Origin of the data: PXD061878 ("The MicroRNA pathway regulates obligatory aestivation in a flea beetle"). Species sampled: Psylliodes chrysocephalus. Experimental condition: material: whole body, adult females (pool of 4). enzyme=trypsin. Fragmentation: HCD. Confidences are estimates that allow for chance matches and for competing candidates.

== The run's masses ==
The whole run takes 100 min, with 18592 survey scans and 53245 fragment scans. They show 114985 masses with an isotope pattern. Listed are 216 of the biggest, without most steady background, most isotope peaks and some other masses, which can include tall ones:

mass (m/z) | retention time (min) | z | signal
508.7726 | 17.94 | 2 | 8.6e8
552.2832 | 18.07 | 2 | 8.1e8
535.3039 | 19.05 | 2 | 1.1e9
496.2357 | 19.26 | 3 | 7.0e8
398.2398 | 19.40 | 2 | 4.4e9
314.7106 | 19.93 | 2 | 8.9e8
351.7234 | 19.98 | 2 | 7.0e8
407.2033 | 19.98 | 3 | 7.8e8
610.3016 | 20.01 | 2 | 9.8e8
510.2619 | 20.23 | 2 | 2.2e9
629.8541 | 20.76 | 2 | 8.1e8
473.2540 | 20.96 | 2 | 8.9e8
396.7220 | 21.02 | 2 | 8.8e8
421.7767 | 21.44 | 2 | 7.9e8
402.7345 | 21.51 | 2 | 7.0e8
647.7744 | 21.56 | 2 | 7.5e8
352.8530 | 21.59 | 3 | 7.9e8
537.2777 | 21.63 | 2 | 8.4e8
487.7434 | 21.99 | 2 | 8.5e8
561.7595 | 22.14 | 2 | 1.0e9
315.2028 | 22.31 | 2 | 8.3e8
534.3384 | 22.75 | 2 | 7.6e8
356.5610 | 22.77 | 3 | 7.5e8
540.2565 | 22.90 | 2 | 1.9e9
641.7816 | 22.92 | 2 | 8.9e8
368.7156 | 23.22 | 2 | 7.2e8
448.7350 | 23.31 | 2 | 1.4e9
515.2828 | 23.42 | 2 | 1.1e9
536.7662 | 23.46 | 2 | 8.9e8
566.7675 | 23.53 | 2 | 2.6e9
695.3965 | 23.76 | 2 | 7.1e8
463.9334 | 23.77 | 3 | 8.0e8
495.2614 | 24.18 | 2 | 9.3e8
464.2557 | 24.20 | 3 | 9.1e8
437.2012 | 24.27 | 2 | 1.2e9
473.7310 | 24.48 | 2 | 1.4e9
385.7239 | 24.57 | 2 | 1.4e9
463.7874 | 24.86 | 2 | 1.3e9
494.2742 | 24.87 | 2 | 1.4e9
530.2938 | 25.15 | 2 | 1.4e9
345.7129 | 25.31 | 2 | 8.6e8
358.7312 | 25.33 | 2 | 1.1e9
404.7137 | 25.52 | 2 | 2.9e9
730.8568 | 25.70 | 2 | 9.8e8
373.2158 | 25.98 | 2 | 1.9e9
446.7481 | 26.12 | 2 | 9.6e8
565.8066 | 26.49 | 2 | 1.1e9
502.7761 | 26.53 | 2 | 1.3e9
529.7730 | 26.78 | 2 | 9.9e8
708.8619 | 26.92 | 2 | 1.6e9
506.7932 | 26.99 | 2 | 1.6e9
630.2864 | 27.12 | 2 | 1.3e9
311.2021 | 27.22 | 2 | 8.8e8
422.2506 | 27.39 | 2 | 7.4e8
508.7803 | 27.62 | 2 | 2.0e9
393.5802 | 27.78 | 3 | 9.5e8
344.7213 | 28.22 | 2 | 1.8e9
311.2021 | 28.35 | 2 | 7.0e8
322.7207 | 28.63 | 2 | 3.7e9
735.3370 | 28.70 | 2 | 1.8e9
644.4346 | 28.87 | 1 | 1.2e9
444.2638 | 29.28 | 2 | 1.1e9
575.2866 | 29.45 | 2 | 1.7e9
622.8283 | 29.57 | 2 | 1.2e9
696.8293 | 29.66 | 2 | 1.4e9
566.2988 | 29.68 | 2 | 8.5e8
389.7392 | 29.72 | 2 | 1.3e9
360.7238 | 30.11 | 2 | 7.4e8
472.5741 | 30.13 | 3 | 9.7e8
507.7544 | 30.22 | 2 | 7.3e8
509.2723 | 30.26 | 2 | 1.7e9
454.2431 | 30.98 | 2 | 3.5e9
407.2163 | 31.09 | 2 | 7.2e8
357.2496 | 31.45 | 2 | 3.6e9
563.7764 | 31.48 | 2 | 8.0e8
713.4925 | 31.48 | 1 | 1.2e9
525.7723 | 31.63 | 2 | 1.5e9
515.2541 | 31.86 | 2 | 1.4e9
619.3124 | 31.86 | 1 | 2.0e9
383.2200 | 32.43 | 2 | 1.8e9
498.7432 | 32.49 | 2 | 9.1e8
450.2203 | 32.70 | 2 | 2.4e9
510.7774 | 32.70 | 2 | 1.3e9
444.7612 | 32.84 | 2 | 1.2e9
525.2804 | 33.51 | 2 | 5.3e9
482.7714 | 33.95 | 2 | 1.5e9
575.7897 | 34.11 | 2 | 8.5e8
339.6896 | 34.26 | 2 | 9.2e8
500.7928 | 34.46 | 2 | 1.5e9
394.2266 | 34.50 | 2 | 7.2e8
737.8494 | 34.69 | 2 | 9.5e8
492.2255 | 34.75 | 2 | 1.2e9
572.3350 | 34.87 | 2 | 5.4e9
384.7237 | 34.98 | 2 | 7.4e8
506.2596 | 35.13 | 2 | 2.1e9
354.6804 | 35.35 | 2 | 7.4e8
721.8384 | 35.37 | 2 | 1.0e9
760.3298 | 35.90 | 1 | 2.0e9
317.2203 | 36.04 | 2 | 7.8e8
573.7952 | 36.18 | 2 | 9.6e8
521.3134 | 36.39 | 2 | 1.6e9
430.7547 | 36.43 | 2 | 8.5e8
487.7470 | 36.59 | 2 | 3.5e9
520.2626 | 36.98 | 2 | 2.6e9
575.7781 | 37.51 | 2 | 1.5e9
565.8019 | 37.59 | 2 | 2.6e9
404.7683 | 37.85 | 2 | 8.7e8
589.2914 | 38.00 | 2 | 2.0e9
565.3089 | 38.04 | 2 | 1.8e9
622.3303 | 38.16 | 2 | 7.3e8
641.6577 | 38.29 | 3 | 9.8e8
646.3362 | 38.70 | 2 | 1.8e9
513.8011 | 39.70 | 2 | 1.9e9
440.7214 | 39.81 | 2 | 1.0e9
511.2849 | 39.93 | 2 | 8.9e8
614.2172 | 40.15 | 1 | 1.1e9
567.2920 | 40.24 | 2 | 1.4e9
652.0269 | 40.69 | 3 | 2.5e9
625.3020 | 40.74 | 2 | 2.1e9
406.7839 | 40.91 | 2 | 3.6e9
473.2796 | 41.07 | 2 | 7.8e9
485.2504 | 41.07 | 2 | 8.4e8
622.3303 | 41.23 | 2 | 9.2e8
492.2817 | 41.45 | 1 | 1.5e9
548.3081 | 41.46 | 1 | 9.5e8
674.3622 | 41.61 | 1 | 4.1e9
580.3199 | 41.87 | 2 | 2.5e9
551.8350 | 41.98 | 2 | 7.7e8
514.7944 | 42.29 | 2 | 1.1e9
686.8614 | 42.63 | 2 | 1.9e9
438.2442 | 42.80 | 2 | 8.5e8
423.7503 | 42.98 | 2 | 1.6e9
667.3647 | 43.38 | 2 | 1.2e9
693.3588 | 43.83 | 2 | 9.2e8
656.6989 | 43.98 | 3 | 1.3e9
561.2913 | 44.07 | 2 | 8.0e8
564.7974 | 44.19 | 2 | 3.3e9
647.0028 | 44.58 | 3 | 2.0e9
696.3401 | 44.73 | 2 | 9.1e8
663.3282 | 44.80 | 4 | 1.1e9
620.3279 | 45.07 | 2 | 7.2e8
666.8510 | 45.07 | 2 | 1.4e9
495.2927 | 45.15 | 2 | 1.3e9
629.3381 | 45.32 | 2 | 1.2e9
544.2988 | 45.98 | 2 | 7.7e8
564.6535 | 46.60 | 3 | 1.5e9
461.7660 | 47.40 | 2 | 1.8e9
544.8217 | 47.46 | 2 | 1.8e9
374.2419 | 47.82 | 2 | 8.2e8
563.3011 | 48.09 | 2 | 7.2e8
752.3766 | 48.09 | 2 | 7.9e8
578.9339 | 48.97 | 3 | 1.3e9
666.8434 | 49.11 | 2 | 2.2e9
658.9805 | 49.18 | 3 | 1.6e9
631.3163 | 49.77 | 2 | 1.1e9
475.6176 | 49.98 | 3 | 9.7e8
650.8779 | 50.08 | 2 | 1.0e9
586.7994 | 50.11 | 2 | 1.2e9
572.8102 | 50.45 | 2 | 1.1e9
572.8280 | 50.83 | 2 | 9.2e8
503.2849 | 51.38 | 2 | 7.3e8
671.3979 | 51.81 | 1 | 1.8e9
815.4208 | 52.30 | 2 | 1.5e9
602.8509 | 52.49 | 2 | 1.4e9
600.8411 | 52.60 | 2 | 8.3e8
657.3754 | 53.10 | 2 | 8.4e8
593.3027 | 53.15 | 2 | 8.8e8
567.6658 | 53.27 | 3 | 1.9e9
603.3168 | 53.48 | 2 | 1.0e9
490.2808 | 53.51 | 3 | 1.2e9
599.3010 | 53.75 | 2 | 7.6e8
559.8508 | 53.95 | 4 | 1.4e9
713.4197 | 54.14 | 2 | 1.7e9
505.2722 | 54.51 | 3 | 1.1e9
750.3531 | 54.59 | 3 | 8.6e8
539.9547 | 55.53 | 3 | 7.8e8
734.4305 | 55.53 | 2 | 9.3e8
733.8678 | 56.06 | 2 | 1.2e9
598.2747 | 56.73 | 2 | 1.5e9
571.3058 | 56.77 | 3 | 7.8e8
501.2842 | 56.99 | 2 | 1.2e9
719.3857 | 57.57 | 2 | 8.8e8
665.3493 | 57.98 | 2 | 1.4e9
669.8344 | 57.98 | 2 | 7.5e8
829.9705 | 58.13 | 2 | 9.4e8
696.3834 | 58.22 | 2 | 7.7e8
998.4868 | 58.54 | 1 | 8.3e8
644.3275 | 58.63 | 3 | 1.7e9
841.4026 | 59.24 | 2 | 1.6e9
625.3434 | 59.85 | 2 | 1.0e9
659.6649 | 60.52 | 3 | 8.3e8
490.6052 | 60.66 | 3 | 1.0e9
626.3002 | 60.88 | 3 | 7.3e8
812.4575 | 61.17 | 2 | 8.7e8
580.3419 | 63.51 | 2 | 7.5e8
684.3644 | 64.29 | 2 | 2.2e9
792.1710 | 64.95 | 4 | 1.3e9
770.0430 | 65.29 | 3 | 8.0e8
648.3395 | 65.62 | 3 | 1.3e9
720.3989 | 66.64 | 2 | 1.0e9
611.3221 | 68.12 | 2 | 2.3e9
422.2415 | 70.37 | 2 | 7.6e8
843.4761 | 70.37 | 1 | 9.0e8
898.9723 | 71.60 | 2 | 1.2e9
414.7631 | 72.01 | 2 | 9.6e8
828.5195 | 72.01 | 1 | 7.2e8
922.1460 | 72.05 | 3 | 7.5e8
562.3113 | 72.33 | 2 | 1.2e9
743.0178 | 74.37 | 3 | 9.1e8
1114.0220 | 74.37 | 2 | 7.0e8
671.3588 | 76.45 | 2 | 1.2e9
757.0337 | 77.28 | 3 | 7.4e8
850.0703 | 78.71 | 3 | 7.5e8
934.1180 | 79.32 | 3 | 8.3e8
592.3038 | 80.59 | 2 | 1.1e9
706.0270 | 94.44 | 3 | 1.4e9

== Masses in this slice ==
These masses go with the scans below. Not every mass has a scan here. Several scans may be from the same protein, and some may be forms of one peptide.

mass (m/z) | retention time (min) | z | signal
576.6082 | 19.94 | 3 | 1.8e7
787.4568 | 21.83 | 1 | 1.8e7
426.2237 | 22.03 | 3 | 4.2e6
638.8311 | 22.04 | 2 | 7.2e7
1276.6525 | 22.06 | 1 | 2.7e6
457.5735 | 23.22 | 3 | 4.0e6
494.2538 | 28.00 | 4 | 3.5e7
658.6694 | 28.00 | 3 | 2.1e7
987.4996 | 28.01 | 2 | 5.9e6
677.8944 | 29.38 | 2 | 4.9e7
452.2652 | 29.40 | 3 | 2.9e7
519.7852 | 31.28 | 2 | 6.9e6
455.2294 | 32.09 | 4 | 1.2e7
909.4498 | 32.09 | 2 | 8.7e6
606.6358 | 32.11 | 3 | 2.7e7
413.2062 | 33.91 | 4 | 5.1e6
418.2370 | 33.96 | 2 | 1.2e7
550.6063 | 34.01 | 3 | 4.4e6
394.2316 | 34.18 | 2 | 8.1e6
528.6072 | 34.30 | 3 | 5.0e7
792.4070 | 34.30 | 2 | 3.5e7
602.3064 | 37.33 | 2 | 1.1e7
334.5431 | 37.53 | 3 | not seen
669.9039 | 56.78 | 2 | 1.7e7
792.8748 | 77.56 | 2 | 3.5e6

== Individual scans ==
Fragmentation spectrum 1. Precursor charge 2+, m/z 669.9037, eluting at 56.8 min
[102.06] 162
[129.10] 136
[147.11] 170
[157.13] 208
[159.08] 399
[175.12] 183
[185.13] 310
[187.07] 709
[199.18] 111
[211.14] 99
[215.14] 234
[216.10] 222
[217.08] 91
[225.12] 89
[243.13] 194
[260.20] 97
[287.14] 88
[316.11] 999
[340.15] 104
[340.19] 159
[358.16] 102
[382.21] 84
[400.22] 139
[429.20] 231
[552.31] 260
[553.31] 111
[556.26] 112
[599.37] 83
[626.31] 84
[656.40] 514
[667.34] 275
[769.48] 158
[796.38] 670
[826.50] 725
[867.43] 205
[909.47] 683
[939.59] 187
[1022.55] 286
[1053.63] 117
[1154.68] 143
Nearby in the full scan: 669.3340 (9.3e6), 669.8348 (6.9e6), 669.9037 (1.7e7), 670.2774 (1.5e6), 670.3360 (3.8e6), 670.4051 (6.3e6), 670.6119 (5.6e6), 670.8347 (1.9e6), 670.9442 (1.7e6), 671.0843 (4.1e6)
Assignment: IATNLGIGPELLK
Conf.: 99%
Matched peaks: E immonium = 102.06, y1-H2O = 129.10, y1 = 147.11, a2 = 157.13, b2 = 185.13, y2 = 260.20, internal ATN = 287.14, internal PEL = 340.19, b4-H2O = 382.21, b4 = 400.22, b6-H2O = 552.31, y5 = 599.37, y6 = 656.40, y7 = 769.48, y8 = 826.50, y9 = 939.59, y10 = 1053.63, y11 = 1154.68
Likely interfering peptide: DAELLEDTYLR/2 at m/z 669.33, with y1 = 175.12, b2 = 187.07, b3 = 316.11, b4 = 429.20, y5 = 667.34, y6 = 796.38, y7 = 909.47, y8 = 1022.55

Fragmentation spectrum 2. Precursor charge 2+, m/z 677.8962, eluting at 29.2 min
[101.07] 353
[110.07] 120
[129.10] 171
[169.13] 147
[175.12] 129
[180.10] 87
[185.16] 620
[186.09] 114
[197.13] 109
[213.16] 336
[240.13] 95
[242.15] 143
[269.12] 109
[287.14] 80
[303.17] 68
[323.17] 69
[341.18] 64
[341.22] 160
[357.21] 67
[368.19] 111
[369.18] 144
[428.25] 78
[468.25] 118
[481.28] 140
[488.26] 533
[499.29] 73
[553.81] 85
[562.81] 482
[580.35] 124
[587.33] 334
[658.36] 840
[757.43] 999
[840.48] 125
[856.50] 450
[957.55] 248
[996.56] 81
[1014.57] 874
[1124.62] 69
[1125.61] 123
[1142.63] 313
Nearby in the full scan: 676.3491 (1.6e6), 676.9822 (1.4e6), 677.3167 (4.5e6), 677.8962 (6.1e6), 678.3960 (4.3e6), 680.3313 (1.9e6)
Assignment: VLQGTVVAVGQGAR
Conf.: 99%
Matched peaks: Q immonium = 101.07, y1 = 175.12, a2 = 185.16, internal QG = 186.09, b2 = 213.16, internal LQ = 242.15, internal QGT-H2O = 269.12, internal QGT = 287.14, b3 = 341.22, internal GTVV = 357.21, b5-H2O = 481.28, y5 = 488.26, b5 = 499.29, y12-H2O^2 = 562.81, b6-H2O = 580.35, y6 = 587.33, y7 = 658.36, y8 = 757.43, y9 = 856.50, y10 = 957.55, y11-H2O = 996.56, y11 = 1014.57, y12-H2O = 1124.62, y12-NH3 = 1125.61, y12 = 1142.63

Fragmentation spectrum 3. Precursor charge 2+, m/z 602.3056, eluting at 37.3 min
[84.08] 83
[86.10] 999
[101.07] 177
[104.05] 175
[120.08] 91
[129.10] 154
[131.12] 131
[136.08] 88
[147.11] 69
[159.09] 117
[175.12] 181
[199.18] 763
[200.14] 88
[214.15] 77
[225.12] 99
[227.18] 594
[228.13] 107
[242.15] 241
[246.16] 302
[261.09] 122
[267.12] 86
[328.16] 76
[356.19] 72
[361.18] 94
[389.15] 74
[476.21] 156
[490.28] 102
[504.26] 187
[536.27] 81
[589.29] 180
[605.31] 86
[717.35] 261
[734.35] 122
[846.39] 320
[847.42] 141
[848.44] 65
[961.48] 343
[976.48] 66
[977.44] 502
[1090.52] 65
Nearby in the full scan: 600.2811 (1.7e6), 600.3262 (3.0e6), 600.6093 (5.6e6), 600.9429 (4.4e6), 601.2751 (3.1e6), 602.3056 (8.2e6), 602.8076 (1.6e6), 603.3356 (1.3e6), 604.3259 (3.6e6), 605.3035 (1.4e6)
Assignment: LLMEQIDDAR
Conf.: 99%
Matched peaks: L/I immonium = 86.10, Q immonium = 101.07, M immonium = 104.05, y1 = 175.12, a2 = 199.18, b2 = 227.18, y2 = 246.16, internal ME = 261.09, y3 = 361.18, internal MEQ = 389.15, y4 = 476.21, y5 = 589.29, y6 = 717.35, y7 = 846.39, y8 = 977.44, y9 = 1090.52
Likely interfering peptide: IQNLEDAMIR/2 at m/z 601.81, with b2 = 242.15, y4 = 490.28, y5 = 605.31, y6 = 734.35, y8 = 961.48

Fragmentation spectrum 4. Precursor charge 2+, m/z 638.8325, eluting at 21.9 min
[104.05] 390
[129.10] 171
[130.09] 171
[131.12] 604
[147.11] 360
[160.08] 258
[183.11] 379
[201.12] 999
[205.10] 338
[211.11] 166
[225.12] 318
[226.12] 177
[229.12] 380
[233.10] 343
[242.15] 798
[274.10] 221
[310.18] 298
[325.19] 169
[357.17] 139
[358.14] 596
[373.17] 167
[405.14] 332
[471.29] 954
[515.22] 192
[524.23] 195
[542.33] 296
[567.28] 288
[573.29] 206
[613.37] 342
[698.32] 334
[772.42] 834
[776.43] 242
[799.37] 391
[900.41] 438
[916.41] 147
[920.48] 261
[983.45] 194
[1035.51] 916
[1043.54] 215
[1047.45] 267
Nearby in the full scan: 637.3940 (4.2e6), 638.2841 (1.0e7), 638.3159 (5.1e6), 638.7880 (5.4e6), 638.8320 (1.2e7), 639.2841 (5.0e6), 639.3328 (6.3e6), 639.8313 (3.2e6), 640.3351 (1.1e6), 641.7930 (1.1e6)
Assignment: LQDGSYAAPQVK
Conf.: 99%
Matched peaks: y1-H2O = 129.10, y1-NH3 = 130.09, y1 = 147.11, b2-NH3 = 225.12, b2 = 242.15, internal PQV = 325.19, b3 = 357.17, y4 = 471.29, y5 = 542.33, y11-H2O^2 = 573.29, y6 = 613.37, y7 = 776.43, y9 = 920.48, y10 = 1035.51
Likely interfering peptide: EVM[Oxidation]TTMEQYK/2 at m/z 638.28, with b2 = 229.12, y2 = 310.18, y4 = 567.28, y5 = 698.32, y6 = 799.37, y7 = 900.41, y8 = 1047.45

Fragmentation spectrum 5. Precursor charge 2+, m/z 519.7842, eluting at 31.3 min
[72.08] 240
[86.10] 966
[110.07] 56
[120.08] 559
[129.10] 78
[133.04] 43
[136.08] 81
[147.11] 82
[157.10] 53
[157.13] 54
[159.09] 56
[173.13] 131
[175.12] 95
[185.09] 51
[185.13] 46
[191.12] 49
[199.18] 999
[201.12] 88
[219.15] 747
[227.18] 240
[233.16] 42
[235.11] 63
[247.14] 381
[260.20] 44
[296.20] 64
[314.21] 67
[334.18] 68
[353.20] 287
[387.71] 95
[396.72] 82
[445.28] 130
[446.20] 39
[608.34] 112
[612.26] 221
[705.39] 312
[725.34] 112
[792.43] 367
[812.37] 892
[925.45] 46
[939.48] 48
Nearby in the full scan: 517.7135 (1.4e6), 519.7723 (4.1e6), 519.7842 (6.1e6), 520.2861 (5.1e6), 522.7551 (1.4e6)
Assignment: VFSPYGQLK
Conf.: 99%
Matched peaks: V immonium = 72.08, L/I immonium = 86.10, F immonium = 120.08, y1-H2O = 129.10, Y immonium = 136.08, y1 = 147.11, internal SP-CO = 157.10, internal SP = 185.09, a2 = 219.15, internal FS = 235.11, b2 = 247.14, y2 = 260.20, b3 = 334.18, y6^2 = 353.20, y7-H2O^2 = 387.71, y7^2 = 396.72, y4 = 445.28, internal PYGQ = 446.20, y5 = 608.34, y6 = 705.39, y7 = 792.43, y8 = 939.48
Likely interfering peptide: LISIC[Carbamidomethyl]NYR/2 at m/z 519.77, with y1 = 175.12, b2 = 227.18, b3 = 314.21, y4 = 612.26, y5 = 725.34, y6 = 812.37, y7 = 925.45

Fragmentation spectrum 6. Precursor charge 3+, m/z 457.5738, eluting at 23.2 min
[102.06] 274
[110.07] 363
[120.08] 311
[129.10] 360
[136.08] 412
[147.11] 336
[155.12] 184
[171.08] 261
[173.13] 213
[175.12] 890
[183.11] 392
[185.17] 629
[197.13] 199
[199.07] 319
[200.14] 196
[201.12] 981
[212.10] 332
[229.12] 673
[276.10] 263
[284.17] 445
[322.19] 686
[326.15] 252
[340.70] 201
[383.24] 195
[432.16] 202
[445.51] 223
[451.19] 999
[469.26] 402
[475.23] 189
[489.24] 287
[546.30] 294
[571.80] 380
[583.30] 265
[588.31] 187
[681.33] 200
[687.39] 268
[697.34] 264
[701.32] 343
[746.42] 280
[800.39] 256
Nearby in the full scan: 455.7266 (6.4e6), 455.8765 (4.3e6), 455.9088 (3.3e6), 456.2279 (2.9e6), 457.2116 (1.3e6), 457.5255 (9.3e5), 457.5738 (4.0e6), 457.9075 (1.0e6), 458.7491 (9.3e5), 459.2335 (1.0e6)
Assignment: IDPNNASIYVHK
Conf.: 99%
Matched peaks: H immonium = 110.07, y1-H2O = 129.10, Y immonium = 136.08, y1 = 147.11, a2 = 201.12, b2 = 229.12, y2 = 284.17, internal PNN = 326.15, y3 = 383.24, y4 = 546.30, y10^2 = 571.80, y6 = 746.42

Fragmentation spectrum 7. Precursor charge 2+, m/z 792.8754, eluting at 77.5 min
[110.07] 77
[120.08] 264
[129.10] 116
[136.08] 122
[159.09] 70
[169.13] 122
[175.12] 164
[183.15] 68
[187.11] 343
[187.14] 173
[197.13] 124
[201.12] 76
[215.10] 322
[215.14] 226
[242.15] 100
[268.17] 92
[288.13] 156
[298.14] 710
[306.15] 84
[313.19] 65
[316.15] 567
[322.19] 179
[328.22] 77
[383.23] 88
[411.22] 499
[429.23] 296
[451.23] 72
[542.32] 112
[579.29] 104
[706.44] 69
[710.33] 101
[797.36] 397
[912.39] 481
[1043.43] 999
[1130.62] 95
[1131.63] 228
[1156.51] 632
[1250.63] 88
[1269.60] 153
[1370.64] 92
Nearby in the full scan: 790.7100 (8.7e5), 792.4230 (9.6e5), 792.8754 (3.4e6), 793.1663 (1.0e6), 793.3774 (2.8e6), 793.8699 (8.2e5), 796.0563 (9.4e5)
Assignment: DVTLLMDSMQEFR
Conf.: 99%
Matched peaks: F immonium = 120.08, y1 = 175.12, a2 = 187.11, internal TL-CO = 187.14, internal TL-H2O = 197.13, internal VT = 201.12, b2 = 215.10, internal TL = 215.14, b3-H2O = 298.14, b3 = 316.15, y2 = 322.19, internal TLL = 328.22, b4-H2O = 411.22, b4 = 429.23, y3 = 451.23, b5 = 542.32, y4 = 579.29, y5 = 710.33, y6 = 797.36, y7 = 912.39, y8 = 1043.43, y9 = 1156.51, y10 = 1269.60, y11 = 1370.64

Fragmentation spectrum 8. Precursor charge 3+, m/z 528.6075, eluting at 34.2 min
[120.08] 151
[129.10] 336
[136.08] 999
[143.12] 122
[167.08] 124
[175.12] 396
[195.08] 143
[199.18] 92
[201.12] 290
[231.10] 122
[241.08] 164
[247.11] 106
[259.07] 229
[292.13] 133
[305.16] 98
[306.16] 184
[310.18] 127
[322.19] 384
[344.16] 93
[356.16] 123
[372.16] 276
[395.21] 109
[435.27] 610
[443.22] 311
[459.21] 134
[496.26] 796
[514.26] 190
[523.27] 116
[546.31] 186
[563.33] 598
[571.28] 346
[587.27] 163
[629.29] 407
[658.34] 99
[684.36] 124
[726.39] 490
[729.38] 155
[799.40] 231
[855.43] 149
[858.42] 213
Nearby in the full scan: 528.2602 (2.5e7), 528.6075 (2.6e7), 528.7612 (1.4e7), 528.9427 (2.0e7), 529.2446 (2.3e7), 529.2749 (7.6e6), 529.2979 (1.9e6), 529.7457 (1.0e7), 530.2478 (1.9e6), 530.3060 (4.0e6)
Assignment: VKVEDSAEYQIFR
Conf.: 98%
Matched peaks: F immonium = 120.08, Y immonium = 136.08, y1 = 175.12, internal YQ = 292.13, y2-NH3 = 305.16, y2 = 322.19, y3 = 435.27, y4-NH3 = 546.31, y4 = 563.33, y10^2 = 629.29, b6 = 658.34, y5 = 726.39, b7 = 729.38, y6 = 855.43, b8 = 858.42

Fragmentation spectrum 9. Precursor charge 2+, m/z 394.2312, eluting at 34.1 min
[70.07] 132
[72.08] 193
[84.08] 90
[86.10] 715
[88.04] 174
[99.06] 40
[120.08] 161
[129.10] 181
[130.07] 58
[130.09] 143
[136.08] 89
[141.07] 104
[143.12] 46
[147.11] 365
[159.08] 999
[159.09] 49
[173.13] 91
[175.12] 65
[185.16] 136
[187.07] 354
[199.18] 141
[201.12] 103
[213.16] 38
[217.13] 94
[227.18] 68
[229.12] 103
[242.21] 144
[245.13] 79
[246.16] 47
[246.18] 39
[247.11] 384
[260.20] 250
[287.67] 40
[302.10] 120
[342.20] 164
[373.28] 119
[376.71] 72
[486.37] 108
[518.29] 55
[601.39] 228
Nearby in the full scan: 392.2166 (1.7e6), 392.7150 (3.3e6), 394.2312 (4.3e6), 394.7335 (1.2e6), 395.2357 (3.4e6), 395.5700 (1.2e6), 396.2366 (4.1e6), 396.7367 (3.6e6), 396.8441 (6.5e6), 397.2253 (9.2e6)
Assignment: DADLLIK
Conf.: 99%
Matched peaks: K-NH3 immonium = 84.08, L/I immonium = 86.10, a1 = 88.04, y1-H2O = 129.10, y1-NH3 = 130.09, y1 = 147.11, a2 = 159.08, b2 = 187.07, internal LL-CO = 199.18, internal DL-CO = 201.12, internal LL = 227.18, internal DL = 229.12, y2 = 260.20, b3 = 302.10, internal DLL = 342.20, y3 = 373.28, y4 = 486.37, y5 = 601.39

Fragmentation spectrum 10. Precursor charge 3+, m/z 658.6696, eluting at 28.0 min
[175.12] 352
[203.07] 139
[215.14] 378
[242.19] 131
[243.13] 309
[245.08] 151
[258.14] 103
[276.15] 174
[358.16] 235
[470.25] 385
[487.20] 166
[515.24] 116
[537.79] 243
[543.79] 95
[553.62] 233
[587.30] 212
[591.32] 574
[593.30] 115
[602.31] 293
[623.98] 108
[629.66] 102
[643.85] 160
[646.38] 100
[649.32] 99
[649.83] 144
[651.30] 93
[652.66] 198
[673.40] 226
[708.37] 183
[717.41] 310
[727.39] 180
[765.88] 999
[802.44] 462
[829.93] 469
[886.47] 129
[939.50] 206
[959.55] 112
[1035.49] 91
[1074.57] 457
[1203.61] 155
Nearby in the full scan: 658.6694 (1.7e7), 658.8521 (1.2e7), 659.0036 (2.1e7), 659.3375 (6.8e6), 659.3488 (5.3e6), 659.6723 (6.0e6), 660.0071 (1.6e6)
Assignment: SDLKDEISFHEEQIKR
Conf.: 99%
Matched peaks: y1 = 175.12, b2 = 203.07, internal EI-CO = 215.14, internal LK = 242.19, internal EI = 243.13, internal DE = 245.08, internal DEI = 358.16, y7^2 = 470.25, y8^2 = 543.79, y13^3 = 553.62, y9^2 = 587.30, y14^3 = 591.32, y15^3 = 629.66, y10^2 = 643.85, b11^2 = 651.30, precursor-H2O^3 = 652.66, y5 = 673.40, y11^2 = 708.37, y12^2 = 765.88, y6 = 802.44, y13^2 = 829.93, y14^2 = 886.47, y7 = 939.50, b9 = 1035.49

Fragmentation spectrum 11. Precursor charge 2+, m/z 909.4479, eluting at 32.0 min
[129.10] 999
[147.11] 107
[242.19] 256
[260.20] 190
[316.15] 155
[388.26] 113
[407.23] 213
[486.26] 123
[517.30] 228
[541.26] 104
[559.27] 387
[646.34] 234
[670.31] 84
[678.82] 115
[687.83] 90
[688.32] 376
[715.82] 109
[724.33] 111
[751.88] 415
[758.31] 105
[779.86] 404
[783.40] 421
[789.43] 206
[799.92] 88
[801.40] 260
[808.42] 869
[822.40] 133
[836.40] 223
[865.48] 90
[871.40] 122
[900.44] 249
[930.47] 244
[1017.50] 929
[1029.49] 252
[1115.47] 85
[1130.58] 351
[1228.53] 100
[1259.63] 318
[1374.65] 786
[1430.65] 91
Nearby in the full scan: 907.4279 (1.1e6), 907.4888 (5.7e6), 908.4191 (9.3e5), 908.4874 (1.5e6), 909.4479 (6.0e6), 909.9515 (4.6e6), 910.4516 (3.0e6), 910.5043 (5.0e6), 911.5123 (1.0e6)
Compared with scan 10, this peptide measures about 156.11 Da lighter. Moved by the same mass, divided by the ion's charge: scan 10's y5 to 517.30 (y4 here), y6 to 646.34 (y5 here), y7 to 783.40 (y6 here), y12^2 to 687.83 (y11^2 here), y13^2 to 751.88 (y12^2 here).
Assignment: SDLKDEISFHEEQIK
Conf.: 99%
Matched peaks: y1-H2O = 129.10, y1 = 147.11, y2-H2O = 242.19, y2 = 260.20, b3 = 316.15, y3 = 388.26, internal LKDE = 486.26, y4 = 517.30, b5-H2O = 541.26, b5 = 559.27, y5 = 646.34, b6-H2O = 670.31, y11-H2O^2 = 678.82, y11^2 = 687.83, b6 = 688.32, b12^2 = 715.82, y12^2 = 751.88, b13^2 = 779.86, y6 = 783.40, b7 = 801.40, y13^2 = 808.42, b14^2 = 836.40, b8-NH3 = 871.40, precursor-H2O^2 = 900.44, y7 = 930.47, y8 = 1017.50, y9 = 1130.58, y10 = 1259.63, y11 = 1374.65, b12 = 1430.65

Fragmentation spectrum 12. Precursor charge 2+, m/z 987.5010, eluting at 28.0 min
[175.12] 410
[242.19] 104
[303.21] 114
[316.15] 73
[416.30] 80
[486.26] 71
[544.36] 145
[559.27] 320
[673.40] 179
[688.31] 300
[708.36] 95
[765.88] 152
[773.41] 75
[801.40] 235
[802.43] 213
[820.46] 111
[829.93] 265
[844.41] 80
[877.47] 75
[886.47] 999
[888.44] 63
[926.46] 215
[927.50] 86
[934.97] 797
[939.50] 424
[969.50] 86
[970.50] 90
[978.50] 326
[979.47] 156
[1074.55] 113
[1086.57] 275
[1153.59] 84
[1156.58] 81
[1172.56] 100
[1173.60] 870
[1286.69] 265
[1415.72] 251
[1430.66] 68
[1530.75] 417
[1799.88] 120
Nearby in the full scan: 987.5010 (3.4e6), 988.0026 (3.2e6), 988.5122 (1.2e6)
Same neutral mass as scan 10, in a different charge state and at about the same time. The peaks in common include scan 10's y1, y5, y6, y7, y11^2, y12^2, y13^2 and y14^2.
Assignment: SDLKDEISFHEEQIKR
Conf.: 99%
Matched peaks: y1 = 175.12, internal LK = 242.19, y2 = 303.21, b3 = 316.15, y3 = 416.30, internal LKDE = 486.26, y4 = 544.36, b5 = 559.27, y5 = 673.40, b6 = 688.31, y11^2 = 708.36, y12^2 = 765.88, a7 = 773.41, b7 = 801.40, y6 = 802.43, y13^2 = 829.93, y14-H2O^2 = 877.47, y14^2 = 886.47, b8 = 888.44, y15-H2O^2 = 934.97, y7 = 939.50, precursor-H2O^2 = 978.50, y8 = 1086.57, y9-NH3 = 1156.58, b10 = 1172.56, y9 = 1173.60, y10 = 1286.69, y11 = 1415.72, y12 = 1530.75, b15 = 1799.88

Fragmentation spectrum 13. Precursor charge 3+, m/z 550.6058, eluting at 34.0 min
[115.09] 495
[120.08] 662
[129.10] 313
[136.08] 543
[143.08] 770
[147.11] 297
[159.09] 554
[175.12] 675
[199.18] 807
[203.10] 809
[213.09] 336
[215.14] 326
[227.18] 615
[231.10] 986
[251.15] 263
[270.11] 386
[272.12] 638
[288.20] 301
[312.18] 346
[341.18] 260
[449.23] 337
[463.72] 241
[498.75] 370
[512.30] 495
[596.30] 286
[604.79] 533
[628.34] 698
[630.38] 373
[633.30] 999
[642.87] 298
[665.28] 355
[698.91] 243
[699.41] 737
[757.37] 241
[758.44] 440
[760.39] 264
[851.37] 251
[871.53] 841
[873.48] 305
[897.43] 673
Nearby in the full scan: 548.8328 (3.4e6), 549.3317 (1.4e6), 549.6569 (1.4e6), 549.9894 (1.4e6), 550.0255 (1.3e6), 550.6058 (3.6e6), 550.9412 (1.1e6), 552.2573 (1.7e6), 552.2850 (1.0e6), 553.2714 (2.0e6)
Assignment: AAELGPDVSDVFHHR
Conf.: 99%
Matched peaks: a2 = 115.09, F immonium = 120.08, b2 = 143.08, y1 = 175.12, internal GPD = 270.11, b3 = 272.12, y2 = 312.18, y3 = 449.23, y8^2 = 498.75, y4 = 596.30, y10^2 = 604.79, y11^2 = 633.30, y7 = 897.43

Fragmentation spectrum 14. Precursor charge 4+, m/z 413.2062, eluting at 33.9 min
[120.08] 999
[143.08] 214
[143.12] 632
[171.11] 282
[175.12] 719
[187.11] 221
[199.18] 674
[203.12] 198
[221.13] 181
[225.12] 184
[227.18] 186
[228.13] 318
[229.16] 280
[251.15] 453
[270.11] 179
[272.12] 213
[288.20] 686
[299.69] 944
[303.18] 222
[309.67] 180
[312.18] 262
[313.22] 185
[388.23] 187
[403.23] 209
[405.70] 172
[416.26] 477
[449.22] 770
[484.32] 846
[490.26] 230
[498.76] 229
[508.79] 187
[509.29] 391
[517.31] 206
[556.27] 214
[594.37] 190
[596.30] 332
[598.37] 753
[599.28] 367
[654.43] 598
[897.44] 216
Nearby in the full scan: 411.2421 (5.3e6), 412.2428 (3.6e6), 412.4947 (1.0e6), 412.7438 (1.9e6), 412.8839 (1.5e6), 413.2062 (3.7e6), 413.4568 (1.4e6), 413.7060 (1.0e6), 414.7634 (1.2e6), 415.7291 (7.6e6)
The same neutral mass as scan 13, at another charge and at about the same time. Recurring here: that scan's b2, b3, y1, y2, y4, y7 and y8^2.
Assignment: AAELGPDVSDVFHHR
Conf.: 99%
Matched peaks: F immonium = 120.08, b2 = 143.08, y1 = 175.12, y3^2 = 225.12, internal GPD = 270.11, b3 = 272.12, y2 = 312.18, y6^2 = 405.70, y7^2 = 449.22, y8^2 = 498.76, y9^2 = 556.27, y4 = 596.30, y7 = 897.44

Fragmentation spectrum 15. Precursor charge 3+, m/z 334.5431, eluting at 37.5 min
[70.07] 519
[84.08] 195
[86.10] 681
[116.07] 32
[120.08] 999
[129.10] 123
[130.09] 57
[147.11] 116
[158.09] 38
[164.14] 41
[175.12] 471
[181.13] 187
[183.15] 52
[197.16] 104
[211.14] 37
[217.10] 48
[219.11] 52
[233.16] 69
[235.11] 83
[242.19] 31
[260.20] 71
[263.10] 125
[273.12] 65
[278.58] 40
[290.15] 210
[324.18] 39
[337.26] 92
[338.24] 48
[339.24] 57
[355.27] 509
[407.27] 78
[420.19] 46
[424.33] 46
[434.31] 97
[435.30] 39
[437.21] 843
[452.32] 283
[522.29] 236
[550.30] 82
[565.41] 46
Assignment: KLIPLFDR
Conf.: 99%
Matched peaks: P immonium = 70.07, K-NH3 immonium = 84.08, L/I immonium = 86.10, F immonium = 120.08, y1-NH3 = 158.09, y1 = 175.12, internal IP-CO = 183.15, internal IP = 211.14, y3^2 = 219.11, internal FD-CO = 235.11, b2 = 242.19, internal FD = 263.10, y2-NH3 = 273.12, y2 = 290.15, y5^2 = 324.18, b3-H2O = 337.26, b3-NH3 = 338.24, b3 = 355.27, y3-NH3 = 420.19, a4 = 424.33, b4-H2O = 434.31, y3 = 437.21, b4 = 452.32, y4 = 550.30, b5 = 565.41

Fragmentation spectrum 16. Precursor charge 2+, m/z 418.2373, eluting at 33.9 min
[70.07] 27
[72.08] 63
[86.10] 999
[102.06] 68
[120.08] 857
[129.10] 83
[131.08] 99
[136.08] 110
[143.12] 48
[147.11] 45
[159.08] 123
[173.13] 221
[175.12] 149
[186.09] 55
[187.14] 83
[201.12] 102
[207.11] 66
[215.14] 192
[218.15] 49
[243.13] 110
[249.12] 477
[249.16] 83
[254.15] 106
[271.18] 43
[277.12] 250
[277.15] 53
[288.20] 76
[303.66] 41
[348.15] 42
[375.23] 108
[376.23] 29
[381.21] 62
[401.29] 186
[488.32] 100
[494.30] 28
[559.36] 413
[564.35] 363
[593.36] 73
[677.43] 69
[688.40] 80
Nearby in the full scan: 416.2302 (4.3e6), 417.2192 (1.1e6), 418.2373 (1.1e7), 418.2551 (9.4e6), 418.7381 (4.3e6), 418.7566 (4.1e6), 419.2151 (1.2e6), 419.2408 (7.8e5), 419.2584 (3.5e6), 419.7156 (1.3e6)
Assignment: FEALSLR
Conf.: 99%
Matched peaks: L/I immonium = 86.10, E immonium = 102.06, F immonium = 120.08, internal LS-CO = 173.13, y1 = 175.12, internal LS = 201.12, a2 = 249.12, y2-NH3 = 271.18, b2 = 277.12, y2 = 288.20, b3 = 348.15, y3 = 375.23, y4 = 488.32, y5 = 559.36, y6 = 688.40

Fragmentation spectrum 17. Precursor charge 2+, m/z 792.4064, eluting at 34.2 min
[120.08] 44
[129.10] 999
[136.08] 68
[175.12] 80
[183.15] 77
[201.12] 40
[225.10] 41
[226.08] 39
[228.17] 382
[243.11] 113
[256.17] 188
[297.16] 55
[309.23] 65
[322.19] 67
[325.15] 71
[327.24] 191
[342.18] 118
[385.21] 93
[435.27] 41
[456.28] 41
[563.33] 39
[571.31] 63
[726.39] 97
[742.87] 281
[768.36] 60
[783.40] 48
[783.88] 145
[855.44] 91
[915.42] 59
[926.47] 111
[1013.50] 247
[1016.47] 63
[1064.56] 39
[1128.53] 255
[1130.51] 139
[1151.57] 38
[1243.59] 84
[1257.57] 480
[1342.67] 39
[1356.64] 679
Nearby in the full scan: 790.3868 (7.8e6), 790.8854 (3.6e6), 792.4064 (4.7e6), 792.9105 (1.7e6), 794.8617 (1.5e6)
Same neutral mass as scan 8, in a different charge state and at about the same time. Shared peaks include that scan's y1, y2, y3, y4, y5 and y6.
Assignment: VKVEDSAEYQIFR
Conf.: 99%
Matched peaks: F immonium = 120.08, Y immonium = 136.08, y1 = 175.12, b2 = 228.17, b3-H2O = 309.23, y2 = 322.19, b3 = 327.24, y3 = 435.27, b4 = 456.28, y4 = 563.33, b5 = 571.31, y5 = 726.39, y12^2 = 742.87, precursor-H2O^2 = 783.40, y6 = 855.44, y7 = 926.47, y8 = 1013.50, y9 = 1128.53, y10 = 1257.57, y11 = 1356.64

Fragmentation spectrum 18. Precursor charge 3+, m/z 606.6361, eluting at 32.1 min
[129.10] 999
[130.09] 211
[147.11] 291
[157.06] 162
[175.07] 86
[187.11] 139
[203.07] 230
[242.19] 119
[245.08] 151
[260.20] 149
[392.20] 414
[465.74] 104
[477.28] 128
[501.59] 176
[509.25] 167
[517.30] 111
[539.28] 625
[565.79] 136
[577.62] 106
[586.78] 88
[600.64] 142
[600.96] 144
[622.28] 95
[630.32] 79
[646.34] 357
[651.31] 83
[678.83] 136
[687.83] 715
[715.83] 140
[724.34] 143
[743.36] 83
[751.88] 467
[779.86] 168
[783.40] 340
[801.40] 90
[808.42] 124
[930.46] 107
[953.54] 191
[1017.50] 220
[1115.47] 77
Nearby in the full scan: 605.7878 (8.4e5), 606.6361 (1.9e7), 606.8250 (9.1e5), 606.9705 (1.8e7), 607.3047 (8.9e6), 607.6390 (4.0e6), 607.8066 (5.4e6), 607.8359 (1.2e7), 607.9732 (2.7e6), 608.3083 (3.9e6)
The same neutral mass as scan 11, in a different charge state and at about the same time. Recurring here: that scan's y4, y5, y6, y7, y8, y11^2, y12^2 and y13^2.
Assignment: SDLKDEISFHEEQIK
Conf.: 99%
Matched peaks: y1-H2O = 129.10, y1-NH3 = 130.09, y1 = 147.11, a2 = 175.07, b2 = 203.07, y2-H2O = 242.19, internal DE = 245.08, y2 = 260.20, y6^2 = 392.20, y7^2 = 465.74, y12^3 = 501.59, y8^2 = 509.25, y4 = 517.30, y13^3 = 539.28, y9^2 = 565.79, y14^3 = 577.62, b10^2 = 586.78, precursor-H2O^3 = 600.64, precursor-NH3^3 = 600.96, y10^2 = 630.32, y5 = 646.34, b11^2 = 651.31, y11-H2O^2 = 678.83, y11^2 = 687.83, b12^2 = 715.83, y12-NH3^2 = 743.36, y12^2 = 751.88, b13^2 = 779.86, y6 = 783.40, b7 = 801.40, y13^2 = 808.42, y7 = 930.46, y8 = 1017.50

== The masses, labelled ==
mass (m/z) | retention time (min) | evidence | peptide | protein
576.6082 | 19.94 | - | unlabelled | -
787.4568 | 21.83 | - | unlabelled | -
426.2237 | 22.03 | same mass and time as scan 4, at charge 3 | LQDGSYAAPQVK | 10 kDa heat shock protein, mitochondrial (A0A9P0CV72)
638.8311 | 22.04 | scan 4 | LQDGSYAAPQVK | 10 kDa heat shock protein, mitochondrial (A0A9P0CV72)
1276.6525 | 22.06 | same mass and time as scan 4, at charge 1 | LQDGSYAAPQVK | 10 kDa heat shock protein, mitochondrial (A0A9P0CV72)
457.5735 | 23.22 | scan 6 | IDPNNASIYVHK | Mitochondrial import receptor subunit TOM70 (A0A9P0G6I2)
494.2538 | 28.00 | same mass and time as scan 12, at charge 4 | SDLKDEISFHEEQIKR | ATP synthase F1 subunit epsilon (A0A9P0CNU1)
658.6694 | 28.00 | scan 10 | SDLKDEISFHEEQIKR | ATP synthase F1 subunit epsilon (A0A9P0CNU1)
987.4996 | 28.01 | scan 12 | SDLKDEISFHEEQIKR | ATP synthase F1 subunit epsilon (A0A9P0CNU1)
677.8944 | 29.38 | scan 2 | VLQGTVVAVGQGAR | 10 kDa heat shock protein, mitochondrial (A0A9P0CV72)
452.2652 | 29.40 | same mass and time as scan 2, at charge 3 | VLQGTVVAVGQGAR | 10 kDa heat shock protein, mitochondrial (A0A9P0CV72)
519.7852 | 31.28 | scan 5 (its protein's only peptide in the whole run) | VFSPYGQLK | Uncharacterized protein (A0A9P0CB70) (rests on one peptide)
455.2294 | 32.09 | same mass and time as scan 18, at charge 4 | SDLKDEISFHEEQIK | ATP synthase F1 subunit epsilon (A0A9P0CNU1)
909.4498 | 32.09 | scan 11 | SDLKDEISFHEEQIK | ATP synthase F1 subunit epsilon (A0A9P0CNU1)
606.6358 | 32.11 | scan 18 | SDLKDEISFHEEQIK | ATP synthase F1 subunit epsilon (A0A9P0CNU1)
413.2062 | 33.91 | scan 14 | AAELGPDVSDVFHHR | Mitochondrial import receptor subunit TOM70 (A0A9P0G6I2)
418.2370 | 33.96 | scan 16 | FEALSLR | Mitochondrial import receptor subunit TOM70 (A0A9P0G6I2)
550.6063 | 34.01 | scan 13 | AAELGPDVSDVFHHR | Mitochondrial import receptor subunit TOM70 (A0A9P0G6I2)
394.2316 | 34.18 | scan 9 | DADLLIK | Mitochondrial import receptor subunit TOM70 (A0A9P0G6I2)
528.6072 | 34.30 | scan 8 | VKVEDSAEYQIFR | 10 kDa heat shock protein, mitochondrial (A0A9P0CV72)
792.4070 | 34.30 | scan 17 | VKVEDSAEYQIFR | 10 kDa heat shock protein, mitochondrial (A0A9P0CV72)
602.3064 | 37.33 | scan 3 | LLMEQIDDAR | Mitochondrial import receptor subunit TOM70 (A0A9P0G6I2)
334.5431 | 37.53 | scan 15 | KLIPLFDR | 10 kDa heat shock protein, mitochondrial (A0A9P0CV72)
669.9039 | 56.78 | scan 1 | IATNLGIGPELLK | Mitochondrial import receptor subunit TOM70 (A0A9P0G6I2)
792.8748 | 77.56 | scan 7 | DVTLLMDSMQEFR | Mitochondrial import receptor subunit TOM70 (A0A9P0G6I2)

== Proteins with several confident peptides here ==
- Scans 1, 3, 6, 7, 9, 13, 14 and 16: 7 peptides of Mitochondrial import receptor subunit TOM70 (PSYICH_LOCUS605, A0A9P0G6I2). These scans cover residues 262-268, 293-299, 326-340, 345-354, 387-399, 438-449 and 530-542 of its 545 residues.
- Scans 2, 4, 8, 15 and 17: 4 peptides of 10 kDa heat shock protein, mitochondrial (PSYICH_LOCUS6026, A0A9P0CV72). These scans cover residues 7-14, 40-65 and 80-92 of its 101 residues.
- Scans 10, 11, 12 and 18: 2 peptides of ATP synthase F1 subunit epsilon (PSYICH_LOCUS4529, A0A9P0CNU1). These scans cover residues 70-85 of its 104 residues.